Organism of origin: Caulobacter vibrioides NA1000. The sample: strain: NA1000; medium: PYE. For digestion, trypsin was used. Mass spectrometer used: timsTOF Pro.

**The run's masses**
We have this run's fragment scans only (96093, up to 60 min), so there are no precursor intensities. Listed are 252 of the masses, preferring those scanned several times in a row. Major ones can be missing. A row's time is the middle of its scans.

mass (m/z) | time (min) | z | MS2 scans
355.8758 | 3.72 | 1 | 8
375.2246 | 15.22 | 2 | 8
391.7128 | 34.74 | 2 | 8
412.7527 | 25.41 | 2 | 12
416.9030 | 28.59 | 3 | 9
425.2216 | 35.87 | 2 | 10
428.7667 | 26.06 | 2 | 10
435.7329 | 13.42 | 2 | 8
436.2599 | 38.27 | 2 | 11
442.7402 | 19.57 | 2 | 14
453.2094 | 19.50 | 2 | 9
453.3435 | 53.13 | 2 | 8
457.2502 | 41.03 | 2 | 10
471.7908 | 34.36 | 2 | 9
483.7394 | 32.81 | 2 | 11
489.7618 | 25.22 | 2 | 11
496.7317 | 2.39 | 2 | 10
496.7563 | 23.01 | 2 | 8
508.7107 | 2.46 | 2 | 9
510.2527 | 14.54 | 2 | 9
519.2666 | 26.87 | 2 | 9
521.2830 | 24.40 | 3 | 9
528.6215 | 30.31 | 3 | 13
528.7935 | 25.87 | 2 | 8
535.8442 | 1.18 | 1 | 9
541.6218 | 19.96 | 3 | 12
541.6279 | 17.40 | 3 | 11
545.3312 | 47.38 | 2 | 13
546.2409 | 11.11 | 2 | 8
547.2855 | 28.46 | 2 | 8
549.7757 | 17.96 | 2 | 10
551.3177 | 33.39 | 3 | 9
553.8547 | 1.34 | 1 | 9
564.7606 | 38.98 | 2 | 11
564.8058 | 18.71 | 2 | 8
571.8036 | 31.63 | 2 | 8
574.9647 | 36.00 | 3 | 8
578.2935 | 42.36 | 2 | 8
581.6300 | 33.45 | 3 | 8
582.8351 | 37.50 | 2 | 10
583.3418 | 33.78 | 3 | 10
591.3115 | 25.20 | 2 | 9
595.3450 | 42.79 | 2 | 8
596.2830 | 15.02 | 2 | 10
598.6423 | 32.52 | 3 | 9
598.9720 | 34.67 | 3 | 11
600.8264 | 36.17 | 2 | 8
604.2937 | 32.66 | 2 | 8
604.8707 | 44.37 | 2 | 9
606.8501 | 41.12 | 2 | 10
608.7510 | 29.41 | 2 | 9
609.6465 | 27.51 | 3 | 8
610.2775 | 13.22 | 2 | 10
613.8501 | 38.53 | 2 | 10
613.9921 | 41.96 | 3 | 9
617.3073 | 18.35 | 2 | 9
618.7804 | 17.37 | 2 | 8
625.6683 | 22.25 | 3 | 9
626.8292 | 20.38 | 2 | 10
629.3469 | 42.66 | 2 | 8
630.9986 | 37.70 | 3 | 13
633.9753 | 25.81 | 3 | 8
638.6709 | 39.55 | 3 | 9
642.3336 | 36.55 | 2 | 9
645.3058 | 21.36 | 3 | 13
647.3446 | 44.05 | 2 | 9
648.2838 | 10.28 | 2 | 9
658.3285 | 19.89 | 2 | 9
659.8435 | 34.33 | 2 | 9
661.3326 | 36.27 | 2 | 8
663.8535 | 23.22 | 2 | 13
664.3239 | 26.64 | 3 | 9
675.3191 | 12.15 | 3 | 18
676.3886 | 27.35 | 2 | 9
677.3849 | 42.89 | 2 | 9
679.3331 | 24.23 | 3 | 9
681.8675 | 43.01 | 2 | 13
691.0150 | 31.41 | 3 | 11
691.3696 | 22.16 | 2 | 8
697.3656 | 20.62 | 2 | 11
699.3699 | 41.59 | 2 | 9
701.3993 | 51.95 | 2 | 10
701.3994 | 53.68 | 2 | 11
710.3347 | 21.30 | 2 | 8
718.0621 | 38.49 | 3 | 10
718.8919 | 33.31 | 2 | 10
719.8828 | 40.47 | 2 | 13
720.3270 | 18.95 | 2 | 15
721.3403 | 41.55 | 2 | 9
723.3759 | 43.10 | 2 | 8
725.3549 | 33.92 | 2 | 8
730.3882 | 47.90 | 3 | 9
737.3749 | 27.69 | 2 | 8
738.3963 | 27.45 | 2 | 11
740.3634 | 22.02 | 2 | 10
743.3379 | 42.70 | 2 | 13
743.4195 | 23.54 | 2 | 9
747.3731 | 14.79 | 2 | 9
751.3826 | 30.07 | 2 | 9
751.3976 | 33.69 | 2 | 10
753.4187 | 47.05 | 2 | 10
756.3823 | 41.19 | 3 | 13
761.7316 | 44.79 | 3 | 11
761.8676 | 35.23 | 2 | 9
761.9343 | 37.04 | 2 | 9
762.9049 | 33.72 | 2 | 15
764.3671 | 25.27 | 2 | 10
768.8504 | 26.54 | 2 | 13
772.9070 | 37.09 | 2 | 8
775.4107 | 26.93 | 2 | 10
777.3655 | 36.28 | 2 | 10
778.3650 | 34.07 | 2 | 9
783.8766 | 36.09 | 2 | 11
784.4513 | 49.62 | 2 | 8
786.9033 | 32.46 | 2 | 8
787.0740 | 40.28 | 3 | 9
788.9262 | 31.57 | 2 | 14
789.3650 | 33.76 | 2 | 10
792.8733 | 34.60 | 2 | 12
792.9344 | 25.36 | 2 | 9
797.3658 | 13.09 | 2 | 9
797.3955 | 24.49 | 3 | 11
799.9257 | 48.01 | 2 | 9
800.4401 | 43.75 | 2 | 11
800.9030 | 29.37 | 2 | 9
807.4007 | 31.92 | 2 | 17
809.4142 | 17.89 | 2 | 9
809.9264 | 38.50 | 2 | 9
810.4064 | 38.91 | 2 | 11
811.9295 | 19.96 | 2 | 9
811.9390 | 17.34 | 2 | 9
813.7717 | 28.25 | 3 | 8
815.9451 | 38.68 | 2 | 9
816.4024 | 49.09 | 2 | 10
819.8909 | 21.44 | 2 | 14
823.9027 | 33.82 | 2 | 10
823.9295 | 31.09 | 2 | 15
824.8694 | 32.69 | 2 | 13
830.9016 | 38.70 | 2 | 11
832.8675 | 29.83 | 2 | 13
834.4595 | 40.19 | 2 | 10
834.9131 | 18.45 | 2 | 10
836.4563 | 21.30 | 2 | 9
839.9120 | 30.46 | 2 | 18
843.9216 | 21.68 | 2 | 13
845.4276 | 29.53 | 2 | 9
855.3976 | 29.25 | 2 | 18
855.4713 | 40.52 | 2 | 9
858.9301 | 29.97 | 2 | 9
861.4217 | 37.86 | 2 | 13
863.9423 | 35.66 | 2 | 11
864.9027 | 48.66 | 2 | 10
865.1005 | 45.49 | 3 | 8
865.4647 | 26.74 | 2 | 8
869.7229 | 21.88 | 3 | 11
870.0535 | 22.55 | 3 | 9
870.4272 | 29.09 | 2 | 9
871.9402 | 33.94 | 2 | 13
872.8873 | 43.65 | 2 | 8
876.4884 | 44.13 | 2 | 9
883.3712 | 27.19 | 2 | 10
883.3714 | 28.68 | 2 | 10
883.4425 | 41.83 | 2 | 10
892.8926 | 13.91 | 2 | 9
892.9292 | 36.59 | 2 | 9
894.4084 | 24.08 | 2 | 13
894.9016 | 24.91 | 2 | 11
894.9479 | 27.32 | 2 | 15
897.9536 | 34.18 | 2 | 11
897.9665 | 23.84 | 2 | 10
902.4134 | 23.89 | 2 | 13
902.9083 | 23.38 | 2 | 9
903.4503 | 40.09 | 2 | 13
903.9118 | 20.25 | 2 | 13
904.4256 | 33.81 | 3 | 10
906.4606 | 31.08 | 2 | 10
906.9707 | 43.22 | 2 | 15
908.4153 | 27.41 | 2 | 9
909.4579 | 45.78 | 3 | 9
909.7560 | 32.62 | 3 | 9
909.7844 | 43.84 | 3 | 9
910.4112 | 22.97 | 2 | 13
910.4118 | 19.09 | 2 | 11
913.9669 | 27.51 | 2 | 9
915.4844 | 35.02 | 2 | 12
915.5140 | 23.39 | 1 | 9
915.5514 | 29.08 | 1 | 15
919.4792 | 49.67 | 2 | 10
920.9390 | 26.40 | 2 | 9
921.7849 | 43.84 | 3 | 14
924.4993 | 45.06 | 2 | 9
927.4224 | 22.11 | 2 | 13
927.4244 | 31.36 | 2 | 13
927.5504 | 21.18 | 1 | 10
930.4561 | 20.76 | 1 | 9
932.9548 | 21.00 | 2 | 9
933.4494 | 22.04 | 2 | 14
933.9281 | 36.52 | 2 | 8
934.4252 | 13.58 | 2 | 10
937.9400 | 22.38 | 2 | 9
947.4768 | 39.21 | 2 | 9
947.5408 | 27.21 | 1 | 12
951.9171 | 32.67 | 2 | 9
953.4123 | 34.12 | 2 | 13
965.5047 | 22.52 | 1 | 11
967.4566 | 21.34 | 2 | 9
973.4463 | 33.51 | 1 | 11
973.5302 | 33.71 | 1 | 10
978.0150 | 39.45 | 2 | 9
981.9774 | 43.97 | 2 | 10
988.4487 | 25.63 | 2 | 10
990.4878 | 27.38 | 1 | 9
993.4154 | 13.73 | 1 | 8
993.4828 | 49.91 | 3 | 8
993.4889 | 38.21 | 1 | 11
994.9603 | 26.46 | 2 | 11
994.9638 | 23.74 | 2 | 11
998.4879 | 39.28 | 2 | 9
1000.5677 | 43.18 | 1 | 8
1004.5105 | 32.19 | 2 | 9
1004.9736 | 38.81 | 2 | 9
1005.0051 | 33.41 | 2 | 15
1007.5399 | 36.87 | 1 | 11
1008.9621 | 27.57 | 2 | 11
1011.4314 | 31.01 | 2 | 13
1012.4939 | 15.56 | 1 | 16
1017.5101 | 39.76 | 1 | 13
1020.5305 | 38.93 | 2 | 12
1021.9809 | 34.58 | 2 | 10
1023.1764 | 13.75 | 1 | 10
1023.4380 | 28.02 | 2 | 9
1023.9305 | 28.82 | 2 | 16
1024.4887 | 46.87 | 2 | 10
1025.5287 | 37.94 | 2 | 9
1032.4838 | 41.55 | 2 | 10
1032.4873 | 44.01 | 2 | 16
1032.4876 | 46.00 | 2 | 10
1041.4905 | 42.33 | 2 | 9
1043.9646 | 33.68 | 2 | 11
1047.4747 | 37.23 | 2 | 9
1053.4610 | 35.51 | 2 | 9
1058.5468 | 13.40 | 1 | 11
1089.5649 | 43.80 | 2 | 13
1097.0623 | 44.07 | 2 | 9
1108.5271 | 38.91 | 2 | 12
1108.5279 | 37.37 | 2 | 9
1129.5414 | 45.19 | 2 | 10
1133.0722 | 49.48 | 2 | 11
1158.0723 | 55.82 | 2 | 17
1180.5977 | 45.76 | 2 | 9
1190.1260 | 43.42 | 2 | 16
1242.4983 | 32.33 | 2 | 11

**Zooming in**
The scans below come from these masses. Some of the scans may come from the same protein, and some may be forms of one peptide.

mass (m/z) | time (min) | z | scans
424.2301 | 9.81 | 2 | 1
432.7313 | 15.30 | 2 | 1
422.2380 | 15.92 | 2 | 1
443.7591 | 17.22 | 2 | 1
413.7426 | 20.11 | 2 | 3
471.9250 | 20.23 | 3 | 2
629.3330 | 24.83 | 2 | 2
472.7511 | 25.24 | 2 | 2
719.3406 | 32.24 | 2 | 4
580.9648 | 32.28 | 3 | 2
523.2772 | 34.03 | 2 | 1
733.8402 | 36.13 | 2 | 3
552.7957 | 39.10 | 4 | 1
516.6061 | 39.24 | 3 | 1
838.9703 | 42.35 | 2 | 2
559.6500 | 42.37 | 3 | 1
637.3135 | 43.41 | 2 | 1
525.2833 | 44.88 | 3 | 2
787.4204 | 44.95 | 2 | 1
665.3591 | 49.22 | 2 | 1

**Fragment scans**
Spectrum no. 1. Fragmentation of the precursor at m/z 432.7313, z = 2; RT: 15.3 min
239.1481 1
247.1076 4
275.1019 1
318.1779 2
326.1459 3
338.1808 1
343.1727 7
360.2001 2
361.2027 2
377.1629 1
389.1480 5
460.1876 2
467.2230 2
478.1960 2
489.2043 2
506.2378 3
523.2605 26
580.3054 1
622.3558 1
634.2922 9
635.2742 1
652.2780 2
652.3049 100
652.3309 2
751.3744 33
Sequence: LVEYNAR
Confidence: 99%
Peak annotations:
y3-NH3: 343.1727
y3: 360.2001
int. EYNA: 478.1960
y4-NH3: 506.2378
y4: 523.2605
y5-H2O: 634.2922
y5-NH3: 635.2742
y5: 652.3049
y6: 751.3744

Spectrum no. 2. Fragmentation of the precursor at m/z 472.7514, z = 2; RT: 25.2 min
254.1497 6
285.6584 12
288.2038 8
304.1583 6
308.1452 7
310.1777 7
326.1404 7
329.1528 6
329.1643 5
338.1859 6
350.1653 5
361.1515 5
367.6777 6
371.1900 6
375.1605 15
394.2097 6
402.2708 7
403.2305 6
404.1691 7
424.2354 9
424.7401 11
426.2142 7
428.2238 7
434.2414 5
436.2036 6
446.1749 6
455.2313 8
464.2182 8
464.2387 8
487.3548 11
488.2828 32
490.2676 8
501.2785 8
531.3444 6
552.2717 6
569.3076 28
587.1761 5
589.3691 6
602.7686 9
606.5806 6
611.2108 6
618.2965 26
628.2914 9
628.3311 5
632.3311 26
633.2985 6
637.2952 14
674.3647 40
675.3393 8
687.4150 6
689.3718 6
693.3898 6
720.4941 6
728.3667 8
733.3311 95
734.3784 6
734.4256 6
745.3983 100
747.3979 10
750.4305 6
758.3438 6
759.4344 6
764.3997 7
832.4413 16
Sequence: AQAWAIER
Confidence: 95%
Peak annotations:
y2: 304.1583
y7-H2O++: 428.2238
parent-NH3++: 464.2387
y4: 488.2828
y5: 674.3647
y6-NH3: 728.3667
y6: 745.3983

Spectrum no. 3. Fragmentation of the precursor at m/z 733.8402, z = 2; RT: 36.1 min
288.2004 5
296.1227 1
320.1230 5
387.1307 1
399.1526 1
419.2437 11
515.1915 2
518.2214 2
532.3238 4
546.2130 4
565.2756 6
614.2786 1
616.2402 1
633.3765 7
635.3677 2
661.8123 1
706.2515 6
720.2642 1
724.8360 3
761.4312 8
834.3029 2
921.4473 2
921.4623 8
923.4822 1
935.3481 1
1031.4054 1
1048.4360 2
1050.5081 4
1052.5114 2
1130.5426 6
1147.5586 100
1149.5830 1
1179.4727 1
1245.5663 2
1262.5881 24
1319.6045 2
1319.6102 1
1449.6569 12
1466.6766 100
Sequence: FGDPEC(cam)QTLMLR
Confidence: 99%
Peak annotations:
y2: 288.2004
b3: 320.1230
int. PEC(cam): 387.1307
int. GDPE: 399.1526
y3: 419.2437
int. PEC(cam)Q: 515.1915
a5: 518.2214
y4: 532.3238
b5: 546.2130
y9-H2O++: 565.2756
int. PEC(cam)QT: 616.2402
y5: 633.3765
b6: 706.2515
parent-H2O++: 724.8360
y6: 761.4312
b7: 834.3029
y7: 921.4623
b8: 935.3481
b9-NH3: 1031.4054
b9: 1048.4360
y8: 1050.5081
y9-NH3: 1130.5426
y9: 1147.5586
b10: 1179.4727
y10-NH3: 1245.5663
y10: 1262.5881
y11: 1319.6102
parent: 1466.6766

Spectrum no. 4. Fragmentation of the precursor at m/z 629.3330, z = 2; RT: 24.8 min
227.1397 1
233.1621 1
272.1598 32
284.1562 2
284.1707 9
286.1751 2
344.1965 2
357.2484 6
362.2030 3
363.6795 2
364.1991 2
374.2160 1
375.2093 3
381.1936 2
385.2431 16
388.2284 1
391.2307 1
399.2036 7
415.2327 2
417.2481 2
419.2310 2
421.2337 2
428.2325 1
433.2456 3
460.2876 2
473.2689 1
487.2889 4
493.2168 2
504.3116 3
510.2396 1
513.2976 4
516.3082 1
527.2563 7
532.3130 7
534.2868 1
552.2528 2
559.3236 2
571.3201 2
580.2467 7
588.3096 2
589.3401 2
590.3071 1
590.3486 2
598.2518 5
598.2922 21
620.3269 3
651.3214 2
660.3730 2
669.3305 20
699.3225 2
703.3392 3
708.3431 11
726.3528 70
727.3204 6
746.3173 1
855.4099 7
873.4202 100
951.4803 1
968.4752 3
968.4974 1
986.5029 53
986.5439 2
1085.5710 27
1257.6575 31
Sequence: TAVLFGAAQDHK
Confidence: 99%
Peak annotations:
b3: 272.1598
y2: 284.1707
a4: 357.2484
y7++: 363.6795
b4: 385.2431
int. VLFG: 417.2481
y4: 527.2563
b5: 532.3130
y10-H2O++: 534.2868
b6-H2O: 571.3201
y5: 598.2922
parent-H2O++: 620.3269
y6-H2O: 651.3214
b7: 660.3730
y6: 669.3305
y7-H2O: 708.3431
y7: 726.3528
y8-H2O: 855.4099
y8: 873.4202
y9-H2O: 968.4974
y9: 986.5029
y10: 1085.5710
parent: 1257.6575

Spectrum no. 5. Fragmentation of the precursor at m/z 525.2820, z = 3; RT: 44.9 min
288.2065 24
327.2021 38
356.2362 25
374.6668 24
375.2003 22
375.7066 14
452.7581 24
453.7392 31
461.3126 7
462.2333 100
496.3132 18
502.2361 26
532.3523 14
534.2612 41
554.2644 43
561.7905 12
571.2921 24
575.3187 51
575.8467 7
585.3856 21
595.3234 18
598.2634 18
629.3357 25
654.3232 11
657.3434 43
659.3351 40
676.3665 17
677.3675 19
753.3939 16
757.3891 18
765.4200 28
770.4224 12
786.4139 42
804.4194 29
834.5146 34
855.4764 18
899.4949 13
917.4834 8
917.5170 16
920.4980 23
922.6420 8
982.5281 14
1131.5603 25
Sequence: VLNVC(cam)ALGATLSEAR
Confidence: 99%
Peak annotations:
b3: 327.2021
y3: 375.2003
y4: 462.2333
y5: 575.3187
b6: 657.3434
y6-NH3: 659.3351
y6: 676.3665
b7-NH3: 753.3939
b7: 770.4224
y8-H2O: 786.4139
y8: 804.4194
y9-H2O: 899.4949
y9: 917.5170
y11-NH3: 1131.5603

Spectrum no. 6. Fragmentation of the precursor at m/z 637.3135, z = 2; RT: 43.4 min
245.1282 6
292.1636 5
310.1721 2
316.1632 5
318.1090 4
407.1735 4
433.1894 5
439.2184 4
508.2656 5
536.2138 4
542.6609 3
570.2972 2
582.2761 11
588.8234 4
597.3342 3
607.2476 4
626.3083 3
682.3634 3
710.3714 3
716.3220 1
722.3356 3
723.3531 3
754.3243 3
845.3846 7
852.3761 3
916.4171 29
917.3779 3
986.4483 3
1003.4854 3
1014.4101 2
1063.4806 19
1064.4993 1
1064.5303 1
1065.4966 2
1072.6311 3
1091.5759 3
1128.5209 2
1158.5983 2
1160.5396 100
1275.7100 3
Sequence: IPFAGYWEYK
Confidence: 99%
Peak annotations:
int. PF: 245.1282
y2-H2O: 292.1636
y2: 310.1721
int. PFA: 316.1632
int. GYW: 407.1735
y3: 439.2184
int. GYWE: 536.2138
y6: 845.3846
y7: 916.4171
y8: 1063.4806
y9: 1160.5396

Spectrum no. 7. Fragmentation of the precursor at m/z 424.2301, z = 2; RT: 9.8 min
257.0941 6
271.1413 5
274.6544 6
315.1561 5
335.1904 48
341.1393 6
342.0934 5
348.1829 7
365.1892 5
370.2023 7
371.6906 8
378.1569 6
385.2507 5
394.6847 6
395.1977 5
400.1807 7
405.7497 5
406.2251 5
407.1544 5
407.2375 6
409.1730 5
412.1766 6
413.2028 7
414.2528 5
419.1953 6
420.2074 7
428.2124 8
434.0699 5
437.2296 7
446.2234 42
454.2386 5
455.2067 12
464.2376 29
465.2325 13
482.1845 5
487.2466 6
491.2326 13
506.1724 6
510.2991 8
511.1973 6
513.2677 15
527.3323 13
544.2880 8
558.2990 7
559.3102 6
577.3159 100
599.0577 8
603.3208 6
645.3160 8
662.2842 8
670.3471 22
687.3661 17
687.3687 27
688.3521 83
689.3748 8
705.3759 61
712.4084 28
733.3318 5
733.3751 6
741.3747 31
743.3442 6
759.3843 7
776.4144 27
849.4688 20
Sequence: AAQLETSK
Confidence: 99%
Peak annotations:
b3: 271.1413
y3: 335.1904
y4-H2O: 446.2234
y4: 464.2376
b5: 513.2677
y5-H2O: 559.3102
y5: 577.3159
y6-H2O: 687.3661
y6-NH3: 688.3521
y6: 705.3759
y7-NH3: 759.3843
y7: 776.4144

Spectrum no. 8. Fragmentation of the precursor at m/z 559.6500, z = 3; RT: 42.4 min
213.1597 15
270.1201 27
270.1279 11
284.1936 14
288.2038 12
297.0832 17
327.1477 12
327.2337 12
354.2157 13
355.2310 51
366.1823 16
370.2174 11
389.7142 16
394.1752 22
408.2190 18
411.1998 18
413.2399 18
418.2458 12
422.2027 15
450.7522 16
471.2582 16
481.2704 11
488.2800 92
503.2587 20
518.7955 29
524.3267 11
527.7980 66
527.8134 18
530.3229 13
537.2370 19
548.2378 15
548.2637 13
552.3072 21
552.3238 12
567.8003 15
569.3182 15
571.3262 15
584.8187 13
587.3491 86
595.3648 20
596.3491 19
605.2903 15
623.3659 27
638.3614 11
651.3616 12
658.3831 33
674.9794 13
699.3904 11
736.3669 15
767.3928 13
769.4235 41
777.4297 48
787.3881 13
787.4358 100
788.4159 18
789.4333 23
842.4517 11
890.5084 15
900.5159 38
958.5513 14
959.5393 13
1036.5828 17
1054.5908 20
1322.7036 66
Sequence: LVAAPGNPGIEAVAELR
Confidence: 99%
Peak annotations:
b2: 213.1597
b3: 284.1936
y2: 288.2038
b4: 355.2310
int. IEAV: 413.2399
y8++: 450.7522
y4-NH3: 471.2582
y4: 488.2800
y10-H2O++: 518.7955
y10++: 527.7980
y11++: 584.8187
y5: 587.3491
y6: 658.3831
y7-H2O: 769.4235
b9: 777.4297
y7: 787.4358
b10: 890.5084
y8: 900.5159
y10-H2O: 1036.5828
y10: 1054.5908
y13: 1322.7036

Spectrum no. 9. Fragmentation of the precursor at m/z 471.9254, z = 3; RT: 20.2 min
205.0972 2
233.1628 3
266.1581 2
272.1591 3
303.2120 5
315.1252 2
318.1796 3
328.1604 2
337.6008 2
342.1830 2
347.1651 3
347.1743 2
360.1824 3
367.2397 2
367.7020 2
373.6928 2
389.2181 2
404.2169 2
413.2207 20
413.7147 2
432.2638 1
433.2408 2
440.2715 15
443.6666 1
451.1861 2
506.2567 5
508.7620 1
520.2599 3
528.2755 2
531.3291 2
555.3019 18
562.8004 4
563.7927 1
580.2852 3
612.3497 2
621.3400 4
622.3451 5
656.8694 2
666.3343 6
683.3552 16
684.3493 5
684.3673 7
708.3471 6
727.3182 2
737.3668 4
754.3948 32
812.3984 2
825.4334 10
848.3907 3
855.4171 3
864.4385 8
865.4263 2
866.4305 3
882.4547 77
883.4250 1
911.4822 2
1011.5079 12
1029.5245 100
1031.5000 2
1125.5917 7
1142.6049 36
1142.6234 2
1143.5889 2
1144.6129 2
Against scan 4, this peptide measures about 156.10 Da heavier. Recurring here: scan 4's b3. Moved by the same mass: scan 4's y2 to 440.2715 (y3 here), y4 to 683.3552 (y5 here), y5 to 754.3948 (y6 here), y6 to 825.4334 (y7 here), y7 to 882.4547 (y8 here).
Sequence: TAVLFGAAQDHKR
Confidence: 99%
Peak annotations:
int. FG: 205.0972
b3: 272.1591
y2: 303.2120
int. LFG: 318.1796
int. GAAQ: 328.1604
y5++: 342.1830
int. FGAA: 347.1743
b4-H2O: 367.2397
int. LFGA: 389.2181
y7-H2O++: 404.2169
y7++: 413.2207
y3: 440.2715
y9-H2O++: 506.2567
y4: 555.3019
y10-H2O++: 562.8004
y11++: 621.3400
y5-NH3: 666.3343
y5: 683.3552
y6-NH3: 737.3668
y6: 754.3948
y7: 825.4334
y8-H2O: 864.4385
y8-NH3: 865.4263
y8: 882.4547
y9-H2O: 1011.5079
y9: 1029.5245
y10-NH3: 1125.5917
y10: 1142.6049

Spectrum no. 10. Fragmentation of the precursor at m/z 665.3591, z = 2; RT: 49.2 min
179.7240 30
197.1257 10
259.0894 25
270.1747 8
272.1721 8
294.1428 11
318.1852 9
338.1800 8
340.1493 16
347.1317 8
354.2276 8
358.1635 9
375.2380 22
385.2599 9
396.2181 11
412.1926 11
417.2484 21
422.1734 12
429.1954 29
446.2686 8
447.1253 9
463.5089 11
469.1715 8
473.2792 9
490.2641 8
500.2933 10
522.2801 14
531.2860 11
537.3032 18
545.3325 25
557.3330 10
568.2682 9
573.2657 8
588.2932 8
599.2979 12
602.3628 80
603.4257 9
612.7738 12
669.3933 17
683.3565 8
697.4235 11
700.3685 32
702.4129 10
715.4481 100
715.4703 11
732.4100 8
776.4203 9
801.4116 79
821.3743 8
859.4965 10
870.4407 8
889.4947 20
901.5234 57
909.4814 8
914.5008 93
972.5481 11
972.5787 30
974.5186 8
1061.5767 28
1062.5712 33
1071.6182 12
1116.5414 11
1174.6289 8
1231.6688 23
Sequence: EEVAWLGGLSLR
Confidence: 99%
Peak annotations:
b2: 259.0894
b3-H2O: 340.1493
b3: 358.1635
y3: 375.2380
b4: 429.1954
y5: 545.3325
y6: 602.3628
y7-H2O: 697.4235
y7: 715.4481
y8: 901.5234
y9: 972.5481
y10: 1071.6182
Probably co-isolated: VGLFLTYNYLK (2+, m/z 665.87): b4 417.2484, y4 537.3032, y5 700.3685, y6 801.4116, y7 914.5008, y10 1231.6688

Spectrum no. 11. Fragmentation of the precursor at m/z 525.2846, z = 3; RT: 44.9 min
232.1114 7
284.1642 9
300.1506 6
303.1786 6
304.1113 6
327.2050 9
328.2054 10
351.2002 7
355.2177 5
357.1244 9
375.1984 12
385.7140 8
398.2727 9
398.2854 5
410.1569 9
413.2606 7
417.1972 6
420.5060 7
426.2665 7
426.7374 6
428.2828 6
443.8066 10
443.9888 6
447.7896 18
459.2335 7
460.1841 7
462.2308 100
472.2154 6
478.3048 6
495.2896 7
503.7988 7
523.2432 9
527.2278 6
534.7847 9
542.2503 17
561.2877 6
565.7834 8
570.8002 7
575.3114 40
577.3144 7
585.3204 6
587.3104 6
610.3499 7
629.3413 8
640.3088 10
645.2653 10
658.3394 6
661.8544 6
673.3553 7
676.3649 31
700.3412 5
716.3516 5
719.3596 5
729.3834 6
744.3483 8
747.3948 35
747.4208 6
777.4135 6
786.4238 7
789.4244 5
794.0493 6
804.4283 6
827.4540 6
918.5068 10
Same precursor as scan 5 and at about the same time. The peaks in common include scan 5's b3, y3, y4, y5, y6 and y8.
Sequence: VLNVC(cam)ALGATLSEAR
Confidence: 99%
Peak annotations:
b3: 327.2050
y3: 375.1984
b4: 426.2665
y4: 462.2308
y11-H2O++: 565.7834
y5: 575.3114
b6-NH3: 640.3088
y6-H2O: 658.3394
y6: 676.3649
y7-H2O: 729.3834
y7: 747.3948
y8-H2O: 786.4238
y8: 804.4283
b8: 827.4540

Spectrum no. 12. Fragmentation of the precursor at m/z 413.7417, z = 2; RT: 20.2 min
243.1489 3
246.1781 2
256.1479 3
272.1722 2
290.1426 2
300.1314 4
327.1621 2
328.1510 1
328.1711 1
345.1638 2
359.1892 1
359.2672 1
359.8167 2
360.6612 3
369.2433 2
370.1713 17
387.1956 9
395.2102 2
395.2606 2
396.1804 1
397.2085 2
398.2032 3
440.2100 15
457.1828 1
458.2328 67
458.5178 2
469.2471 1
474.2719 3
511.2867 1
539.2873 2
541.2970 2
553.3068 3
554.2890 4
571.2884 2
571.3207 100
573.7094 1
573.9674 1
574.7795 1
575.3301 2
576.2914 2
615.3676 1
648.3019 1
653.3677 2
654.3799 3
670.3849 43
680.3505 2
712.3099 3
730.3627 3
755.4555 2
Sequence: GVVIAPDR
Confidence: 99%
Peak annotations:
y2: 290.1426
b4: 369.2433
y3-NH3: 370.1713
y3: 387.1956
int. IAPD: 397.2085
y4: 458.2328
y5-H2O: 553.3068
y5-NH3: 554.2890
y5: 571.3207
y6-NH3: 653.3677
y6: 670.3849

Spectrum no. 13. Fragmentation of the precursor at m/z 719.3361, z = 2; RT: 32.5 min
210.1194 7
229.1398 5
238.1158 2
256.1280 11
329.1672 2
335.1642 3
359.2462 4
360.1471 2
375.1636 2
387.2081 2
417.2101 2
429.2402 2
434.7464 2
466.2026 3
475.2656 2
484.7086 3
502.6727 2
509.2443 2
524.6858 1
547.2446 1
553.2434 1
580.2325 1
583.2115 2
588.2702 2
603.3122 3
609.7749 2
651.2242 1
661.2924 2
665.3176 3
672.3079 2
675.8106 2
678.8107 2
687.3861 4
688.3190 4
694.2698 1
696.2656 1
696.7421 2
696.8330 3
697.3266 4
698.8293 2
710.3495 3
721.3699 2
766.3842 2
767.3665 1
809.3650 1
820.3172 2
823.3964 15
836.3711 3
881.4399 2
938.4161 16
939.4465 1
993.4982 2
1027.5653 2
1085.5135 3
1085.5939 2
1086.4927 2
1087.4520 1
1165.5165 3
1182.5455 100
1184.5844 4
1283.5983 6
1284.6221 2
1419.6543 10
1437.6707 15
Sequence: (cam)-PTPFDGYEVEAR
Confidence: 90%
Peak annotations:
b2-H2O: 238.1158
b2: 256.1280
y5: 603.3122
b6: 672.3079
y6: 766.3842
y7: 823.3964
y8: 938.4161
y10-NH3: 1165.5165
y10: 1182.5455
y11: 1283.5983
parent: 1437.6707

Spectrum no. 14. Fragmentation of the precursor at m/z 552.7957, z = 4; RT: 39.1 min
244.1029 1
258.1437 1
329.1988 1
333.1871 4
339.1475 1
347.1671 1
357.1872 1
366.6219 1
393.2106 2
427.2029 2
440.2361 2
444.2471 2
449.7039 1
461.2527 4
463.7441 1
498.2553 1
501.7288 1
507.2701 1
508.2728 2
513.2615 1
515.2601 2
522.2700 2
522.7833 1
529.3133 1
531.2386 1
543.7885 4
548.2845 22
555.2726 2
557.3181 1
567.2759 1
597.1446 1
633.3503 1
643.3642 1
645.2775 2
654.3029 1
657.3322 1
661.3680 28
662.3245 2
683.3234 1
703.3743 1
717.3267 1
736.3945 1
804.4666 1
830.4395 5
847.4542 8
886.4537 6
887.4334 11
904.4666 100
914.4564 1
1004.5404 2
Sequence: unidentified
Seems to contain ions of: TVGWISQWK (2+, m/z 552.80): b3 258.1437, y3 461.2527, y4 548.2845, y5 661.3680, y7 904.4666

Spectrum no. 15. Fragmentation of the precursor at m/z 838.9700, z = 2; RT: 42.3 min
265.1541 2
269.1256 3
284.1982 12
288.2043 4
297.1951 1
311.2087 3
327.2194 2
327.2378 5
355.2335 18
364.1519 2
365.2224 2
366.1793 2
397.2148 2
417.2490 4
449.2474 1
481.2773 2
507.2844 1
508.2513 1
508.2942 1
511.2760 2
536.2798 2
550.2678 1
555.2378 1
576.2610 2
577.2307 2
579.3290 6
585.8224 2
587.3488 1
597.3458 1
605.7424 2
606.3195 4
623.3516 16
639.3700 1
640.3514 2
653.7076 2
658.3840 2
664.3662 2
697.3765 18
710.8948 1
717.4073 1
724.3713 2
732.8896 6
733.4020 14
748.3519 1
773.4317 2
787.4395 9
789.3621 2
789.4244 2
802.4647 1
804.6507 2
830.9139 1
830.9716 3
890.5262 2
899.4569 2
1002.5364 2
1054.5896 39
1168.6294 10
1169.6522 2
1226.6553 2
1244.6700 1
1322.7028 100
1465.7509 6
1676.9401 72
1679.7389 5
Same neutral mass as scan 8, in a different charge state and at about the same time. Recurring here: scan 8's b4, b10, y2, y5, y6, y7, y10 and y13.
Sequence: LVAAPGNPGIEAVAELR
Confidence: 99%
Peak annotations:
int. PGN: 269.1256
b3: 284.1982
y2: 288.2043
a4: 327.2378
b4: 355.2335
int. PGNP: 366.1793
y3: 417.2490
int. PGNPGI: 536.2798
y5: 587.3488
b7-NH3: 606.3195
b7: 623.3516
y6: 658.3840
y14++: 697.3765
y15-NH3++: 724.3713
y15++: 732.8896
y16-H2O++: 773.4317
y7: 787.4395
b10: 890.5262
b11-NH3: 1002.5364
y10: 1054.5896
y11: 1168.6294
y13: 1322.7028
parent: 1676.9401

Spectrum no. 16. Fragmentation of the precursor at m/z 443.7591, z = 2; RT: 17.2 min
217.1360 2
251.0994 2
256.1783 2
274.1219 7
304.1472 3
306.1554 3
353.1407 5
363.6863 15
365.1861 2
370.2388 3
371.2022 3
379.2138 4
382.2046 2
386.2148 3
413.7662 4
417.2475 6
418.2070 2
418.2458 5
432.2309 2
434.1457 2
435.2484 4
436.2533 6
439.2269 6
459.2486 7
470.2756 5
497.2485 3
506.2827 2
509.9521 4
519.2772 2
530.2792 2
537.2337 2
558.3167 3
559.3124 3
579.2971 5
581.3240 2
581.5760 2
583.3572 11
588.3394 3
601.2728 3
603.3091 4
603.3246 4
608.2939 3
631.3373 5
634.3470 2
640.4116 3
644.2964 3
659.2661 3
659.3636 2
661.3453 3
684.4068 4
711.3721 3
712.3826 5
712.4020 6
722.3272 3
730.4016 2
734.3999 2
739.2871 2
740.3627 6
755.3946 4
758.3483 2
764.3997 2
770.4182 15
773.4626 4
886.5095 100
Sequence: unassigned

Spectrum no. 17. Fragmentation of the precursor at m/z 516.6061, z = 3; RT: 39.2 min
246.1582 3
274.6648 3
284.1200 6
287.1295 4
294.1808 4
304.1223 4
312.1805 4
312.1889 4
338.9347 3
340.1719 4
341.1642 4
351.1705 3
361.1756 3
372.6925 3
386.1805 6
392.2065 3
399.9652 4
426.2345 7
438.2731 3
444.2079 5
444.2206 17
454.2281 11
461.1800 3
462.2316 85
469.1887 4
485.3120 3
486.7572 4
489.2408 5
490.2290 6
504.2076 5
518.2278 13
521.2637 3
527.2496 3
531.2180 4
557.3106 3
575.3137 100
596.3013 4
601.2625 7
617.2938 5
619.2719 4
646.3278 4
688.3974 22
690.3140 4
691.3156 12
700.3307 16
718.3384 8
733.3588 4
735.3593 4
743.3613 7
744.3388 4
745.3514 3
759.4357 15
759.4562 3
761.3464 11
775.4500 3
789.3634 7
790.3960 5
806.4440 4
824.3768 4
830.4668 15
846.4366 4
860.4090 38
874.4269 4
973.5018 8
Sequence: VPADAYTAAILGTER
Confidence: 99%
Peak annotations:
y2-NH3: 287.1295
a5: 426.2345
y4-H2O: 444.2206
b5: 454.2281
y4: 462.2316
y5-H2O: 557.3106
y5: 575.3137
b6: 617.2938
int. PADAYT: 619.2719
y6: 688.3974
b7-H2O: 700.3307
b7: 718.3384
y7: 759.4357
b8: 789.3634
y8: 830.4668
b9: 860.4090
b10: 973.5018

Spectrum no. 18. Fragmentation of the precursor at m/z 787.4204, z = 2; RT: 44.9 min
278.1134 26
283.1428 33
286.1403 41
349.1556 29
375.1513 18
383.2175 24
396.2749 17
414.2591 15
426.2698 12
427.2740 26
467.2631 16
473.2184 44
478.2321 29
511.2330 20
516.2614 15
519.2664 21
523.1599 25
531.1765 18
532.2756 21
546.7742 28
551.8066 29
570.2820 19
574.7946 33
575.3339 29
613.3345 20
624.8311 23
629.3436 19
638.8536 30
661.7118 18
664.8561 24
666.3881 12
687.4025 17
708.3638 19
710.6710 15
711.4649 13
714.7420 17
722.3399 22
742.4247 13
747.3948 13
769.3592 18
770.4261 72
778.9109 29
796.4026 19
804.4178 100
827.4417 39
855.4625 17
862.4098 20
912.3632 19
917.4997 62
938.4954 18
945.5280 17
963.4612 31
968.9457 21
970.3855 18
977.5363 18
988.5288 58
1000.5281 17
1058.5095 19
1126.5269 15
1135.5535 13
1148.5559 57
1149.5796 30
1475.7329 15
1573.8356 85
The same neutral mass as scan 5, in a different charge state and at about the same time. Recurring here: scan 5's b7, y8 and y9.
Sequence: VLNVC(cam)ALGATLSEAR
Confidence: 90%
Peak annotations:
b4: 426.2698
y11++: 574.7946
a7: 742.4247
y7: 747.3948
b7: 770.4261
parent-NH3++: 778.9109
y8: 804.4178
b8: 827.4417
y9: 917.4997
y10: 988.5288
y11: 1148.5559
parent: 1573.8356

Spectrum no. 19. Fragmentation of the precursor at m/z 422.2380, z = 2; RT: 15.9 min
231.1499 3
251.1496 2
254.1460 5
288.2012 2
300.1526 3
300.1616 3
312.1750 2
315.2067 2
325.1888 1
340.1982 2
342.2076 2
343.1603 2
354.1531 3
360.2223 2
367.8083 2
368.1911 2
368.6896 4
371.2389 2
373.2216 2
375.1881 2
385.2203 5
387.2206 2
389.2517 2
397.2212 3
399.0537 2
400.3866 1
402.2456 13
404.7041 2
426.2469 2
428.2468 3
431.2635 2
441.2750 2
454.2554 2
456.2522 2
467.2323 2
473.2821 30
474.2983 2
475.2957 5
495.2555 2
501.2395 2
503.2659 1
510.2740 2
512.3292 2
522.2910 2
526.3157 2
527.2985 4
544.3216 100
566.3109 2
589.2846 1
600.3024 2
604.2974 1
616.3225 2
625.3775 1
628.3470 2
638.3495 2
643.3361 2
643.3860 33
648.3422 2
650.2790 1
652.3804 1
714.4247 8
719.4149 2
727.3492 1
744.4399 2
Sequence: EAVAANIR
Confidence: 99%
Peak annotations:
y2: 288.2012
b3: 300.1526
y3-NH3: 385.2203
y3: 402.2456
y4-NH3: 456.2522
y4: 473.2821
y5-NH3: 527.2985
y5: 544.3216
y6: 643.3860
y7: 714.4247

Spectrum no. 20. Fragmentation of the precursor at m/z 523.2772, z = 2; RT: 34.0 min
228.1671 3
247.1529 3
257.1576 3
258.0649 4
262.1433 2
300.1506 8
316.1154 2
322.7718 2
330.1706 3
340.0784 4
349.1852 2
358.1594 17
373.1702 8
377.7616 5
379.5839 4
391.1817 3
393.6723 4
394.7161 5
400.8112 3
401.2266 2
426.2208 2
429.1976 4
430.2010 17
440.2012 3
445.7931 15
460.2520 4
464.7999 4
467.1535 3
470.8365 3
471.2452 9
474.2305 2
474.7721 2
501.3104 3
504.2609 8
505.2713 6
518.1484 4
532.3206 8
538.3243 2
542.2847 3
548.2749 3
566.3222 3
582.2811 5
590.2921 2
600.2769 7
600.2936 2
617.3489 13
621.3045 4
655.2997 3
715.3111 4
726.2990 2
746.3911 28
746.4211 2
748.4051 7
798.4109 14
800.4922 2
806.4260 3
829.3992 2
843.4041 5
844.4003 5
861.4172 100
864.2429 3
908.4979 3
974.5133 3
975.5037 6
Sequence: ALDELLEDK
Confidence: 99%
Peak annotations:
y2: 262.1433
b3: 300.1506
int. LDE: 358.1594
y3-H2O: 373.1702
y3: 391.1817
b4: 429.1976
int. LDEL: 471.2452
y4: 504.2609
b5: 542.2847
y5: 617.3489
y6: 746.3911
y7-H2O: 843.4041
y7-NH3: 844.4003
y7: 861.4172
y8: 974.5133

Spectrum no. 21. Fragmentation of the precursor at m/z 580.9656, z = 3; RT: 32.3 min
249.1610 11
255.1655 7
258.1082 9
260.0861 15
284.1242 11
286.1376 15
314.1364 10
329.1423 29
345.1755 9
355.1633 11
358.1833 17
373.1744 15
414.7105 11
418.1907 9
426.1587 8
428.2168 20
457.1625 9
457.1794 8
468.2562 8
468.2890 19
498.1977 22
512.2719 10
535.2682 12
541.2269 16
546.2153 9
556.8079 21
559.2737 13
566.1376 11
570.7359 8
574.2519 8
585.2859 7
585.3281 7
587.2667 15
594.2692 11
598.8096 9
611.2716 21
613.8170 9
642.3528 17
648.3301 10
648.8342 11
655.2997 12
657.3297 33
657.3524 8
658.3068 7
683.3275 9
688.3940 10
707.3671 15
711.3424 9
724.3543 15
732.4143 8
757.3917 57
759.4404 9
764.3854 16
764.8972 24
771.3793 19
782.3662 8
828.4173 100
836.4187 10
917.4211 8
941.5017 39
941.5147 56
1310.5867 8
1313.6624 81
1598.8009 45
Sequence: AAADVSDGLLADSSHIAK
Confidence: 99%
Peak annotations:
int. AAD: 258.1082
int. SDG: 260.0861
int. ADV: 286.1376
b4: 329.1423
y8++: 414.7105
b5: 428.2168
y4: 468.2890
y12++: 613.8170
y6: 642.3528
y13-H2O++: 648.3301
y13-NH3++: 648.8342
y13++: 657.3297
y7: 757.3917
y15++: 764.3854
b9-H2O: 782.3662
y8: 828.4173
y9: 941.5017
y13: 1313.6624
y16: 1598.8009

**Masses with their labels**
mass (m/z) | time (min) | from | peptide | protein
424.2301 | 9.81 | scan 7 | AAQLETSK | purD
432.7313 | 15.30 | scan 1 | LVEYNAR | purD
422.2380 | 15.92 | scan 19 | EAVAANIR | GST / metaxin-like protein (A0A0H3CAC5)
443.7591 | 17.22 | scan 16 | unknown | -
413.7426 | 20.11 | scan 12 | GVVIAPDR | purD
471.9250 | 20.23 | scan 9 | TAVLFGAAQDHKR | purD
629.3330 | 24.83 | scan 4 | TAVLFGAAQDHK | purD
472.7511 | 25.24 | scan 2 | AQAWAIER | GST / metaxin-like protein (A0A0H3CAC5)
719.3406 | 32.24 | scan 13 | (cam)-PTPFDGYEVEAR | PDZ domain family protein (A0A0H3C2W3)
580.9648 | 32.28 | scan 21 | AAADVSDGLLADSSHIAK | thiL
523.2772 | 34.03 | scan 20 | ALDELLEDK | GST / metaxin-like protein (A0A0H3CAC5)
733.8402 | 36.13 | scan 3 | FGDPEC(cam)QTLMLR | purD
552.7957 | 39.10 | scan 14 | unknown | -
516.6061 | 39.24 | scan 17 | VPADAYTAAILGTER | PDZ domain family protein (A0A0H3C2W3)
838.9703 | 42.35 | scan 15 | LVAAPGNPGIEAVAELR | purD
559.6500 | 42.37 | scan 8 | LVAAPGNPGIEAVAELR | purD
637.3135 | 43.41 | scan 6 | IPFAGYWEYK | PDZ domain family protein (A0A0H3C2W3)
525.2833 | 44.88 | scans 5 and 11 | VLNVC(cam)ALGATLSEAR | purD
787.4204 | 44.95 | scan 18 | VLNVC(cam)ALGATLSEAR | purD
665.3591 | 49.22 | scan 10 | EEVAWLGGLSLR | GST / metaxin-like protein (A0A0H3CAC5)

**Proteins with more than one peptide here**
- Scans 1, 3, 4, 5, 7, 8, 9, 11, 12, 15 and 18: 8 peptides of Phosphoribosylamine--glycine ligase (purD, Q9ABD2). These scans cover residues 31-47, 99-106, 155-162, 205-217, 283-301 and 384-398 of its 427 residues.
- Scans 2, 10, 19 and 20: 4 peptides of GST / metaxin-like protein (CCNA_02396, A0A0H3CAC5). These scans cover residues 87-94, 140-147 and 157-177 of its 242 residues.
- Scans 6, 13 and 17: 3 peptides of PDZ domain family protein (CCNA_00150, A0A0H3C2W3). These scans cover residues 2-13, 39-53 and 150-159 of its 325 residues.